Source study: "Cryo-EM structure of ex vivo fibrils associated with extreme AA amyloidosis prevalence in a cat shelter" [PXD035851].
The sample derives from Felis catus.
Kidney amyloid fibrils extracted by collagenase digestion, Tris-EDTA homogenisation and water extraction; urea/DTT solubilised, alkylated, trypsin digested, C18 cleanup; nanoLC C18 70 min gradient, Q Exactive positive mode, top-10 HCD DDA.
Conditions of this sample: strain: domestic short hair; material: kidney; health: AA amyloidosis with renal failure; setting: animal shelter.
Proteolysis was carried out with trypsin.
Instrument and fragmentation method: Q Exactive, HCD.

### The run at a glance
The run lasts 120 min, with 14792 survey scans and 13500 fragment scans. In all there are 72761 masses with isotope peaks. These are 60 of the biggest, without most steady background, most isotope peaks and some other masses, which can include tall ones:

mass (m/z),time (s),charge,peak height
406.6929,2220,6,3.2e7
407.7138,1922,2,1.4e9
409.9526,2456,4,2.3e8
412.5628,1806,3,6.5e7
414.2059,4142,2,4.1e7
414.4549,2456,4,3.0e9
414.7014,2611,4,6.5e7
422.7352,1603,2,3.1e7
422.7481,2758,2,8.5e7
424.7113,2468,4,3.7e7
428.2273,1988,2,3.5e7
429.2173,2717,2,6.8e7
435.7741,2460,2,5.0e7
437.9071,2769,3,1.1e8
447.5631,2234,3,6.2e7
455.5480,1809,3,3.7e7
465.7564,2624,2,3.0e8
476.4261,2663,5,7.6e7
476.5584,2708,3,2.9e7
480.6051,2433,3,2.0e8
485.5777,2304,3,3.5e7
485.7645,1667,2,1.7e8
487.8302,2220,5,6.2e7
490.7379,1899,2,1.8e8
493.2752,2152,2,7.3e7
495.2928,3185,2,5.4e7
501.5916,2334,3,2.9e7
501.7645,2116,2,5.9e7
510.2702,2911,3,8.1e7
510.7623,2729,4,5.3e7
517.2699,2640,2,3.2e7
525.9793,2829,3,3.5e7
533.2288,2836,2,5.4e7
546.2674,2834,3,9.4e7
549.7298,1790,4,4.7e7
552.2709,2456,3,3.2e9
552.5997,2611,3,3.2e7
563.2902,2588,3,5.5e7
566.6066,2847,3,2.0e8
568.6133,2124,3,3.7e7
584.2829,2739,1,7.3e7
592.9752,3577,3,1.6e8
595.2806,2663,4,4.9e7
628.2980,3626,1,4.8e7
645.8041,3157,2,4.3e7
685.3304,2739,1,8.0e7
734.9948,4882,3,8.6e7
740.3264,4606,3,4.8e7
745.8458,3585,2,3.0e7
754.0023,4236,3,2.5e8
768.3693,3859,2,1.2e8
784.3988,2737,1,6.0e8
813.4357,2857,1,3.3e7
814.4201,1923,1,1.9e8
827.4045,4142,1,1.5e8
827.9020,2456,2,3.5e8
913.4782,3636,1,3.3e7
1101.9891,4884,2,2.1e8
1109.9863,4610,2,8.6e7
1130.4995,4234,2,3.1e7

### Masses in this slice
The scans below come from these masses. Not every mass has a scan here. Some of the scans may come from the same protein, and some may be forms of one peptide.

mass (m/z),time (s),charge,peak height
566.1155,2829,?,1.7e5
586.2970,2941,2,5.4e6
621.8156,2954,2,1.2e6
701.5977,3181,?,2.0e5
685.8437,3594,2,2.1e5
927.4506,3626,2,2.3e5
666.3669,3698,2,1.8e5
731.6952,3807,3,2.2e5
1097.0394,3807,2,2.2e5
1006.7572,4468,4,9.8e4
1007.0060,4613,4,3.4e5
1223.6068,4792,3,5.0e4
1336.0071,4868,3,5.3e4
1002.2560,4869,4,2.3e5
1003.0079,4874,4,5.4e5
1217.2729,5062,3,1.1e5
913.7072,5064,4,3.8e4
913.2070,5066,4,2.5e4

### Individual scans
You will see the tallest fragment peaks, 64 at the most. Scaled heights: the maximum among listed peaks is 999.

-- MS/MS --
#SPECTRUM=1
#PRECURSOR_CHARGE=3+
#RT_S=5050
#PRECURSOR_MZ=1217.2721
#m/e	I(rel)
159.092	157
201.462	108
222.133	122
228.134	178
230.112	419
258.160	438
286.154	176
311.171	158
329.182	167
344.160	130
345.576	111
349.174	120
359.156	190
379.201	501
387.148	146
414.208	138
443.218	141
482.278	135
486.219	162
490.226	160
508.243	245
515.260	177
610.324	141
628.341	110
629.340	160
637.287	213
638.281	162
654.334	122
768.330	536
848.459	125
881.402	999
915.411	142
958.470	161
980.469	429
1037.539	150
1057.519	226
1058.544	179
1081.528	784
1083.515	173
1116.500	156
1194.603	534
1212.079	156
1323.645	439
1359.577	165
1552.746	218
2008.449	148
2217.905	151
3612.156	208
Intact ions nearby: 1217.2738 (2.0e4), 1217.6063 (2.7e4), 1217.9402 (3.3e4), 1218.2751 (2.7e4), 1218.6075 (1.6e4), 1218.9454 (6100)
Peaks accounted for: y3 = 379.201, y4 = 508.243, y5 = 637.287, y6 = 768.330, y7 = 881.402, y8 = 980.469, y9 = 1081.528, y10 = 1194.603, y11 = 1323.645, y13 = 1552.746, b2 = 286.154, b3 = 414.208, b4 = 515.260, b5 = 628.341, b8 = 958.470, b9 = 1057.519, y4-H2O = 490.226, b5-H2O = 610.324, a2 = 258.160, int(VQ) = 228.134, int(QT) = 230.112, int(VQT-H2O) = 311.171, int(VQT) = 329.182, int(TQE) = 359.156, int(QEE) = 387.148, int(VQEE) = 486.219, immonium W = 159.092
Assignment: WVQTLSDQVQEEVLNTQVTQELTVLMEETMK
ID confidence: 99%
Source protein: Apolipoprotein E (NOP53, A0ABI7Y791)

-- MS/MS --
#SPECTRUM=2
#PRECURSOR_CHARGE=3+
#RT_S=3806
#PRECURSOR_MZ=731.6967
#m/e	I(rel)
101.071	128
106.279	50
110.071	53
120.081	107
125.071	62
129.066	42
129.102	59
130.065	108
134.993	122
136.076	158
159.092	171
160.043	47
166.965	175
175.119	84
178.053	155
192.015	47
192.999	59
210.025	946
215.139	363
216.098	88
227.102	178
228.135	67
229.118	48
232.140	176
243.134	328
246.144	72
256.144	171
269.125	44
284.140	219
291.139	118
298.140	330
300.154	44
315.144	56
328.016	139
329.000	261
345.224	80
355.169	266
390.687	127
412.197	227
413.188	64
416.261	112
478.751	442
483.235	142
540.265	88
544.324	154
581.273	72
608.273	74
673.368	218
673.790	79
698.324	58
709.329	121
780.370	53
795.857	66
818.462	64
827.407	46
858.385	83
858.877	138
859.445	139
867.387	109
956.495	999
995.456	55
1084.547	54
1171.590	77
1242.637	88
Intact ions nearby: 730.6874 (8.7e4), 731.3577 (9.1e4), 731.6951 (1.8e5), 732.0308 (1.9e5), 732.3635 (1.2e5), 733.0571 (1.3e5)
Peaks accounted for: y1 = 175.119, y2 = 232.140, y3 = 345.224, y4 = 416.261, y5 = 544.324, y6 = 673.368, y7 = 859.445, y8 = 956.495, y8^2 = 478.751, y9 = 1084.547, y10 = 1171.590, y11 = 1242.637, y14^2 = 827.407, b2 = 243.134, b5 = 540.265, a2 = 215.139, int(PEA) = 298.140, int(PWQ) = 412.197, int(APWQ) = 483.235, int(PEAPW) = 581.273, int(PWQASQ) = 698.324, int(PEAPWQ) = 709.329, immonium Q = 101.071, immonium W = 159.092
Assignment: LEPEAPWQASQPWEQALGR
ID confidence: 99%
Source protein: Apolipoprotein E (NOP53, A0ABI7Y791)

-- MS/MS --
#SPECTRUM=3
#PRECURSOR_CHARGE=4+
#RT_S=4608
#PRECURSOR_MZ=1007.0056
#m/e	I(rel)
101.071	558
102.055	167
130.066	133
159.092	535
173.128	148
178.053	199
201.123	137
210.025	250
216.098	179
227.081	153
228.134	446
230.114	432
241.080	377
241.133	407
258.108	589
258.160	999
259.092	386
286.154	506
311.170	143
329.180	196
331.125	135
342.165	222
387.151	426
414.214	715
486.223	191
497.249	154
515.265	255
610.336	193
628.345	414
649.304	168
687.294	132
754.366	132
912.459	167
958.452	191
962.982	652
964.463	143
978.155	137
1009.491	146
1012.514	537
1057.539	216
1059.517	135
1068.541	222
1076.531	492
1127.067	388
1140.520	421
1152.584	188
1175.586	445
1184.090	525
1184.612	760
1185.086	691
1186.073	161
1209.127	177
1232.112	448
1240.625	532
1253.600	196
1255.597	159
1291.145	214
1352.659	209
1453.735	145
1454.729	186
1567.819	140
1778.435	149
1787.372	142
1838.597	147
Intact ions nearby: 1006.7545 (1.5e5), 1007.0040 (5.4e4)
Peaks accounted for: y8 = 1009.491, y9 = 1140.520, y10 = 1253.600, y11 = 1352.659, y12 = 1453.735, y15^2 = 912.459, y16^2 = 962.982, y17^2 = 1012.514, y18^2 = 1076.531, y19^2 = 1127.067, y20^2 = 1184.090, y21^2 = 1240.625, b2 = 286.154, b3 = 414.214, b4 = 515.265, b5 = 628.345, b8 = 958.452, b9 = 1057.539, y20-NH3^2 = 1175.586, y21-NH3^2 = 1232.112, b4-H2O = 497.249, b5-H2O = 610.336, a2 = 258.160, int(LS-CO) = 173.128, int(LS) = 201.123, int(NT) = 216.098, int(VQ) = 228.134, int(QT) = 230.114, int(EE-H2O) = 241.080, int(QE) = 258.108, int(EE) = 259.092, int(VQT-H2O) = 311.170, int(VQT) = 329.180, int(SDQ) = 331.125, int(QEE) = 387.151, immonium Q = 101.071, immonium E = 102.055, immonium W = 159.092, y12+i = 1454.729
Assignment: WVQTLSDQVQEEVLNTQVTQELTVLMEETM(ox)KEVK via the M+3 peak
ID confidence: 98%
Source protein: Apolipoprotein E (NOP53, A0ABI7Y791)

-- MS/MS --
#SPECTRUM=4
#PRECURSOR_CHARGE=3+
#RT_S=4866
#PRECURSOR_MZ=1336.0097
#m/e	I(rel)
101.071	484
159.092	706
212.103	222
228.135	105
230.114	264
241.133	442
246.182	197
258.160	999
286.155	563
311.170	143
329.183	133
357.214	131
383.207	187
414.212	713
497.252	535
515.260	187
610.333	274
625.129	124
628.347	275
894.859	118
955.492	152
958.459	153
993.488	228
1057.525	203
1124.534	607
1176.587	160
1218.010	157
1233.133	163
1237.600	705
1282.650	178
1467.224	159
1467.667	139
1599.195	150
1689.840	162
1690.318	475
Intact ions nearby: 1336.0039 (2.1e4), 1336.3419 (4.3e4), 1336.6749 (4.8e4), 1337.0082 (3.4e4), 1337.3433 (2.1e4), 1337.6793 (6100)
Compared with scan 1, this peptide measures about 356.21 Da heavier. The peaks in common include scan 1's b2, b3, b4, b5, b8 and b9. Shifted by that mass: that scan's y5 to 993.488 (y8 here), y6 to 1124.534 (y9 here), y7 to 1237.600 (y10 here).
Peaks accounted for: y2 = 246.182, y8 = 993.488, y8^2 = 497.252, y9 = 1124.534, y10 = 1237.600, y29^2 = 1689.840, b2 = 286.155, b3 = 414.212, b4 = 515.260, b5 = 628.347, b8 = 958.459, b9 = 1057.525, y3-H2O = 357.214, b5-H2O = 610.333, a2 = 258.160, int(QT-H2O) = 212.103, int(VQ) = 228.135, int(QT) = 230.114, int(VQT-H2O) = 311.170, int(VQT) = 329.183, immonium Q = 101.071, immonium W = 159.092
Assignment: WVQTLSDQVQEEVLNTQVTQELTVLMEETMKEVK
ID confidence: 90%
Source protein: Apolipoprotein E (NOP53, A0ABI7Y791)

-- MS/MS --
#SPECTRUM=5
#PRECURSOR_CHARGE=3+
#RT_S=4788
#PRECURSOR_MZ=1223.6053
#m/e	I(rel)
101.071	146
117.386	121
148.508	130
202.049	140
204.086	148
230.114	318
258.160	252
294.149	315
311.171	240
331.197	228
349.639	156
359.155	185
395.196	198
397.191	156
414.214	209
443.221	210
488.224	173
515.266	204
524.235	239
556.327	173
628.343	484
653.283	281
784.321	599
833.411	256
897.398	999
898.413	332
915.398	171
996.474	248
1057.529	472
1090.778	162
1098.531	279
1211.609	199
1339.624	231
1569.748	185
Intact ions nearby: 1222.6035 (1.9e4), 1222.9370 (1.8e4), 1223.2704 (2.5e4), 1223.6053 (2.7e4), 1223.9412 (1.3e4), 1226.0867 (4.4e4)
Peaks accounted for: y2 = 294.149, y3 = 395.196, y4 = 524.235, y5 = 653.283, y6 = 784.321, y7 = 897.398, y8 = 996.474, y11 = 1339.624, b3 = 414.214, b4 = 515.266, b5 = 628.343, b9 = 1057.529, y3-CH4SO = 331.197, y7-CH4SO = 833.411, b3-NH3 = 397.191, a2 = 258.160, int(QT) = 230.114, int(TQE) = 359.155, immonium Q = 101.071
Assignment: WVQTLSDQVQEEVLNTQVTQELTVLMEETM(ox)K via the M+3 peak
ID confidence: 80%
Competing matches: WVQTLSDQVQEEVLNTQVTQ(deam)ELTVLMEETM(ox)K via the M+2 peak (5%)
The extra dalton could be deamidation or an isotope peak.
Source protein: Apolipoprotein E (NOP53, A0ABI7Y791)

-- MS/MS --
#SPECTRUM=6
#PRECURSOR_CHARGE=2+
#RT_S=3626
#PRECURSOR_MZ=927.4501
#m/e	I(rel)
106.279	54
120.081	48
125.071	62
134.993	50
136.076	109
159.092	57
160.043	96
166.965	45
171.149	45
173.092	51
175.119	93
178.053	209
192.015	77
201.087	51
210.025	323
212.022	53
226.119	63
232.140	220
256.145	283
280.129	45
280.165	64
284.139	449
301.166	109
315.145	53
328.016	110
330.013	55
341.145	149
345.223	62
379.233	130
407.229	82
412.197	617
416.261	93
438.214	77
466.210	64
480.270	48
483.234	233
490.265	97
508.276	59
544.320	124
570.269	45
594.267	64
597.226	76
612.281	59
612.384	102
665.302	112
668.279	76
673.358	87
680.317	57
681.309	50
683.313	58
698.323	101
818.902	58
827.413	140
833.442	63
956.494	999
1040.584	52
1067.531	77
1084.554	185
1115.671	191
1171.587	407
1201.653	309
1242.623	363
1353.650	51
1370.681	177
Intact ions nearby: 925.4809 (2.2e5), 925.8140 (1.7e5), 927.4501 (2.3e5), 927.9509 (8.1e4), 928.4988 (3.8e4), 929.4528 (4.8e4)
Compared with scan 2, this peptide measures about 339.18 Da lighter. Shared peaks include scan 2's y4, y5, y6, y8, y9, y10, y11 and y14^2. Moved by the same mass: scan 2's b5 to 201.087 (b2 here).
Peaks accounted for: y1 = 175.119, y2 = 232.140, y3 = 345.223, y4 = 416.261, y5 = 544.320, y6 = 673.358, y8 = 956.494, y9 = 1084.554, y10 = 1171.587, y11 = 1242.623, y12 = 1370.681, y14^2 = 827.413, b2 = 201.087, b5 = 612.281, b6 = 683.313, y9-NH3 = 1067.531, y12-NH3 = 1353.650, y14-NH3^2 = 818.902, b3-H2O = 280.129, b4-H2O = 466.210, b5-H2O = 594.267, b6-H2O = 665.302, a2 = 173.092, int(QP) = 226.119, int(PW-CO) = 256.145, int(PW) = 284.139, int(WQ) = 315.145, int(PWQ) = 412.197, int(APWQ) = 483.234, int(PWQAS) = 570.269, int(PWQASQ) = 698.323, immonium W = 159.092
Assignment: EAPWQASQPWEQALGR
ID confidence: 99%
Source protein: Apolipoprotein E (NOP53, A0ABI7Y791)

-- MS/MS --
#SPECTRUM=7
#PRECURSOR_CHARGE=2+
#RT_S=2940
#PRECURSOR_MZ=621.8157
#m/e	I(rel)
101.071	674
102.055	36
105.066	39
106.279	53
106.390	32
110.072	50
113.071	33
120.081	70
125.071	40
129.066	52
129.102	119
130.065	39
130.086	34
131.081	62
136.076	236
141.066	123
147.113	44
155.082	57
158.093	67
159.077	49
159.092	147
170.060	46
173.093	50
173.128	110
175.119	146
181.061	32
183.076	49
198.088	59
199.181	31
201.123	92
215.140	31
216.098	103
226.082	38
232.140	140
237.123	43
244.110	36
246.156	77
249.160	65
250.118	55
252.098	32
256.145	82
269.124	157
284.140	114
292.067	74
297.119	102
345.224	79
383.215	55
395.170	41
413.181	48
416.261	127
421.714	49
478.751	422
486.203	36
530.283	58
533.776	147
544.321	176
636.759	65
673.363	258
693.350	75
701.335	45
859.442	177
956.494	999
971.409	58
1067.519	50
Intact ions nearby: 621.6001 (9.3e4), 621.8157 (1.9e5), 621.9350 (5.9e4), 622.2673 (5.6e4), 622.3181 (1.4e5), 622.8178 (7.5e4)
Relative to scan 6, the neutral mass is about 611.27 Da lighter. Shared peaks include scan 6's y1, y2, y3, y4, y5, y6 and y8.
Peaks accounted for: y1 = 175.119, y2 = 232.140, y3 = 345.224, y4 = 416.261, y5 = 544.321, y6 = 673.363, y7 = 859.442, y8 = 956.494, y8^2 = 478.751, b2 = 159.077, y1-NH3 = 158.093, y7-NH3^2 = 421.714, y9-NH3 = 1067.519, y9-H2O^2 = 533.776, b2-H2O = 141.066, b3-H2O = 269.124, a2 = 131.081, int(SQ-H2O) = 198.088, int(SQ) = 216.098, int(PW-CO) = 256.145, int(PW) = 284.140, int(PWE-H2O) = 395.170, int(PWE) = 413.181, immonium Q = 101.071, immonium E = 102.055, immonium W = 159.092
Assignment: ASQPWEQALGR
ID confidence: 99%
Source protein: Apolipoprotein E (NOP53, A0ABI7Y791)

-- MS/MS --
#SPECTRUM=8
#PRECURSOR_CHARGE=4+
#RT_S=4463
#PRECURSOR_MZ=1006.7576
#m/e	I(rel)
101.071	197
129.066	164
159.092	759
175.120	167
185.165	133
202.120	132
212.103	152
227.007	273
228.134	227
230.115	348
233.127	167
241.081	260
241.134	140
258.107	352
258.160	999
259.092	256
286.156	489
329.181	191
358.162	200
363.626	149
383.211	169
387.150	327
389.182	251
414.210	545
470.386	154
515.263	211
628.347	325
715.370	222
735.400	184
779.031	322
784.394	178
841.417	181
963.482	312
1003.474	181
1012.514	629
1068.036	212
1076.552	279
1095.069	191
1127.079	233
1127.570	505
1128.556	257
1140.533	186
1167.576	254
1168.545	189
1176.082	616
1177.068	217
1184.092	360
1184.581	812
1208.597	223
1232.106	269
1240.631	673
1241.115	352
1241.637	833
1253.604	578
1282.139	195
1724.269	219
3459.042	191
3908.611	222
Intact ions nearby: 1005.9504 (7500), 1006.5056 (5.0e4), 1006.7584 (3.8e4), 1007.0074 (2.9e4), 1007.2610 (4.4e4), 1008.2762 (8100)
Peaks accounted for: y6 = 735.400, y9 = 1140.533, y10 = 1253.604, y17^2 = 1012.514, y18^2 = 1076.552, y19^2 = 1127.079, y20^2 = 1184.092, y21^2 = 1240.631, b2 = 286.156, b3 = 414.210, b4 = 515.263, b5 = 628.347, b6 = 715.370, y18-NH3^2 = 1068.036, y19-CH4SO^2 = 1095.069, y21-NH3^2 = 1232.106, b10-H2O = 1167.576, b10-NH3 = 1168.545, a2 = 258.160, int(QT-CO) = 202.120, int(QT-H2O) = 212.103, int(VQ) = 228.134, int(QT) = 230.115, int(EE-H2O) = 241.081, int(QE) = 258.107, int(EE) = 259.092, int(VQT) = 329.181, int(EEV) = 358.162, int(QEE) = 387.150, immonium Q = 101.071, immonium W = 159.092
Assignment: WVQTLSDQVQEEVLNTQVTQELTVLM(ox)EETMKEVK via the M+2 peak
ID confidence: 80%
Competing matches: WVQTLSDQVQEEVLNTQVTQELTVLMEETM(ox)KEVK via the M+2 peak (5%)
The site of the modification is ambiguous.
Source protein: Apolipoprotein E (NOP53, A0ABI7Y791)

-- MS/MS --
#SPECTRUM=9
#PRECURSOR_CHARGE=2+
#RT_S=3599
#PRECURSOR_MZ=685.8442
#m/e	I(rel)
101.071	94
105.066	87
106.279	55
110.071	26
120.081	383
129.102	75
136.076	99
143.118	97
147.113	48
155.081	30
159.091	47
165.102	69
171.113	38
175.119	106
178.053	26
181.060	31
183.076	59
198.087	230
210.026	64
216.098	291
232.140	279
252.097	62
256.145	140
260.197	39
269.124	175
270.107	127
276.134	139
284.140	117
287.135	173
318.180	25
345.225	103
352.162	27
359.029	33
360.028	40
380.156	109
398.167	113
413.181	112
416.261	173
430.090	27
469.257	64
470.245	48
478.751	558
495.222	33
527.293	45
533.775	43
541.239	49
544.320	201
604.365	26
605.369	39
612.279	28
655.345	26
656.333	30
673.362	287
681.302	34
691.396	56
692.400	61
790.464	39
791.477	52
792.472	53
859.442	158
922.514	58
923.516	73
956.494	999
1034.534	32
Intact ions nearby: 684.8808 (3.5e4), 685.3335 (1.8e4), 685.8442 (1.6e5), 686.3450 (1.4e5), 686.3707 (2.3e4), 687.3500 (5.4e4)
Compared with scan 7, this peptide measures about 128.06 Da heavier. The peaks in common include that scan's y2, y3, y4, y5, y6, y7, y8 and y8^2. Moved by the same mass: scan 7's b2 to 287.135 (b3 here).
Peaks accounted for: y1 = 175.119, y2 = 232.140, y3 = 345.225, y4 = 416.261, y5 = 544.320, y6 = 673.362, y7 = 859.442, y8 = 956.494, y8^2 = 478.751, b3 = 287.135, y5-NH3 = 527.293, y6-NH3 = 656.333, y9-H2O^2 = 533.775, b2-NH3 = 183.076, b3-H2O = 269.124, b3-NH3 = 270.107, b4-NH3 = 398.167, b5-NH3 = 495.222, b6-NH3 = 681.302, a1 = 101.071, int(LG-CO) = 143.118, int(LG) = 171.113, int(SQ-H2O) = 198.087, int(SQ) = 216.098, int(PW-CO) = 256.145, int(PW) = 284.140, int(PWE) = 413.181, int(QPWE) = 541.239, int(PWEQA) = 612.279, immonium W = 159.091
Assignment: QASQPWEQALGR
ID confidence: 98%
Source protein: Apolipoprotein E (NOP53, A0ABI7Y791)

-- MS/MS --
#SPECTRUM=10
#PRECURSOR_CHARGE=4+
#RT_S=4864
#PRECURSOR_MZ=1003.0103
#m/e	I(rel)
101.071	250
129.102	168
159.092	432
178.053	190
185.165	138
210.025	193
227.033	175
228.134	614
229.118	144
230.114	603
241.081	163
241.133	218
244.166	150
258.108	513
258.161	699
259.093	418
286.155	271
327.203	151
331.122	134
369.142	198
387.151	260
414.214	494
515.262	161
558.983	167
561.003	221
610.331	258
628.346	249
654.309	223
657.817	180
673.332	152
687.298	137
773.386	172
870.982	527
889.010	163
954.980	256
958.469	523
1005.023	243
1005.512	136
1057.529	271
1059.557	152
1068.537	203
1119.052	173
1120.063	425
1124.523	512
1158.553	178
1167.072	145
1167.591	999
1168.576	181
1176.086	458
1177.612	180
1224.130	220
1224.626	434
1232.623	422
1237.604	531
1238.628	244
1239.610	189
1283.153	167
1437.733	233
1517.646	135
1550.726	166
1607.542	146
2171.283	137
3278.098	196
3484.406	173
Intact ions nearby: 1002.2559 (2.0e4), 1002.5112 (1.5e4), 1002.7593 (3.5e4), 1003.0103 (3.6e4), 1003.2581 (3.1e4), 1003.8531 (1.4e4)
Peaks accounted for: y9 = 1124.523, y10 = 1237.604, y12 = 1437.733, y16^2 = 954.980, y18^2 = 1068.537, y19^2 = 1119.052, y20^2 = 1176.086, y21^2 = 1232.623, y27^3 = 1059.557, b2 = 286.155, b3 = 414.214, b4 = 515.262, b5 = 628.346, b8 = 958.469, b9 = 1057.529, y1-H2O = 129.102, y20-H2O^2 = 1167.072, y21-NH3^2 = 1224.130, b5-H2O = 610.331, b10-H2O = 1167.591, b10-NH3 = 1168.576, a2 = 258.161, int(VQ) = 228.134, int(EV) = 229.118, int(QT) = 230.114, int(EE-H2O) = 241.081, int(QE) = 258.108, int(EE) = 259.093, int(VLN) = 327.203, int(SDQ) = 331.122, int(QEE-H2O) = 369.142, int(QEE) = 387.151, immonium Q = 101.071, immonium W = 159.092, y21-NH3^2+i = 1224.626
Assignment: WVQTLSDQVQEEVLNTQVTQELTVLMEETMKEVK via the M+3 peak
ID confidence: 90%
Source protein: Apolipoprotein E (NOP53, A0ABI7Y791)

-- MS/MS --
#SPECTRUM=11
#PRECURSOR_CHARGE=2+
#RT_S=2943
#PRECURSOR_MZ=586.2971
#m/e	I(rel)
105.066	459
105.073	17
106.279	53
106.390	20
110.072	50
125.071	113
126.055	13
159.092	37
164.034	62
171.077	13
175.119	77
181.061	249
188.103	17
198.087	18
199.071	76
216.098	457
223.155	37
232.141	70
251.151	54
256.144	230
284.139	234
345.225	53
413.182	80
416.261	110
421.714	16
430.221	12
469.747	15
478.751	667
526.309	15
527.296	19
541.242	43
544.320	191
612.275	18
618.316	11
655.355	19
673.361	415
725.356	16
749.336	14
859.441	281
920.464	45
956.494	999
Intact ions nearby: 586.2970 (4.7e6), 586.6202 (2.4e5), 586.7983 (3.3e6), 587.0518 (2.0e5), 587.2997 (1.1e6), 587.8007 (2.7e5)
Relative to scan 7, the neutral mass is about 71.04 Da lighter. Recurring here: scan 7's y2, y3, y4, y5, y6, y7, y8 and y8^2.
Peaks accounted for: y1 = 175.119, y2 = 232.141, y3 = 345.225, y4 = 416.261, y5 = 544.320, y6 = 673.361, y7 = 859.441, y7^2 = 430.221, y8 = 956.494, y8^2 = 478.751, b2 = 216.098, y5-NH3 = 527.296, y6-H2O = 655.355, y7-NH3^2 = 421.714, y8-H2O^2 = 469.747, b2-H2O = 198.087, b2-NH3 = 199.071, a2 = 188.103, int(PW-CO) = 256.144, int(PW) = 284.139, int(PWE) = 413.182, int(QPWE) = 541.242, int(PWEQA) = 612.275, int(PWEQAL) = 725.356, immonium W = 159.092
Assignment: SQPWEQALGR
ID confidence: 99%
Source protein: Apolipoprotein E (NOP53, A0ABI7Y791)

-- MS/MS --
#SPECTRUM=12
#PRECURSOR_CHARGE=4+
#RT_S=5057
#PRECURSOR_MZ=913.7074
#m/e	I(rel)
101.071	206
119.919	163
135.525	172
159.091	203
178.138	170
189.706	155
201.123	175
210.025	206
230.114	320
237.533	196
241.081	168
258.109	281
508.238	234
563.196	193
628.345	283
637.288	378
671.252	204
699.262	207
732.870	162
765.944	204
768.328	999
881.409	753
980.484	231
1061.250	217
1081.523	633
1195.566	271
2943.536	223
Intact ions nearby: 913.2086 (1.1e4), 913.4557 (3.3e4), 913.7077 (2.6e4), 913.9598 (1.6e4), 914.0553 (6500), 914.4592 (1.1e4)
Peaks accounted for: y4 = 508.238, y5 = 637.288, y6 = 768.328, y7 = 881.409, y8 = 980.484, y9 = 1081.523, b5 = 628.345, int(LS) = 201.123, int(QT) = 230.114, int(QE) = 258.109, immonium Q = 101.071, immonium W = 159.091
Assignment: WVQTLSDQVQEEVLNTQVTQELTVLMEETMK via the M+2 peak
ID confidence: 60%
Source protein: Apolipoprotein E (NOP53, A0ABI7Y791), if the peptide is right

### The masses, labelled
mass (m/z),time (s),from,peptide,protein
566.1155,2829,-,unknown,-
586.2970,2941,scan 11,SQPWEQALGR,NOP53
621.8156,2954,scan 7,ASQPWEQALGR,NOP53
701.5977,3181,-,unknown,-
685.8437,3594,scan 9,QASQPWEQALGR,NOP53
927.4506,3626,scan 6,EAPWQASQPWEQALGR,NOP53
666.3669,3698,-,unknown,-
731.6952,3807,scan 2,LEPEAPWQASQPWEQALGR,NOP53
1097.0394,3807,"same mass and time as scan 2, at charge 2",LEPEAPWQASQPWEQALGR,NOP53
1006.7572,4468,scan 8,WVQTLSDQVQEEVLNTQVTQELTVLM(ox)EETMKEVK via the M+2 peak (site uncertain),NOP53
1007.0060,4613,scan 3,WVQTLSDQVQEEVLNTQVTQELTVLMEETM(ox)KEVK via the M+3 peak,NOP53
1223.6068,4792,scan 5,WVQTLSDQVQEEVLNTQVTQELTVLMEETM(ox)K via the M+3 peak (uncertain),NOP53
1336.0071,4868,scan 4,WVQTLSDQVQEEVLNTQVTQELTVLMEETMKEVK,NOP53
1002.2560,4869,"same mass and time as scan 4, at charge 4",WVQTLSDQVQEEVLNTQVTQELTVLMEETMKEVK,NOP53
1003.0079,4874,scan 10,WVQTLSDQVQEEVLNTQVTQELTVLMEETMKEVK via the M+3 peak,NOP53
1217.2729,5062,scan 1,WVQTLSDQVQEEVLNTQVTQELTVLMEETMK,NOP53
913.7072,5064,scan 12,WVQTLSDQVQEEVLNTQVTQELTVLMEETMK via the M+2 peak (uncertain),"NOP53, if the peptide is right"
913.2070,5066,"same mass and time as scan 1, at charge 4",WVQTLSDQVQEEVLNTQVTQELTVLMEETMK,NOP53

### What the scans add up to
- Scans 1, 2, 3, 4, 5, 6, 7, 8, 9, 10 and 11: 7 peptides of Apolipoprotein E (NOP53, A0ABI7Y791). These scans cover residues 30-48 and 55-88 of its 293 residues. Scan 12 may belong here too.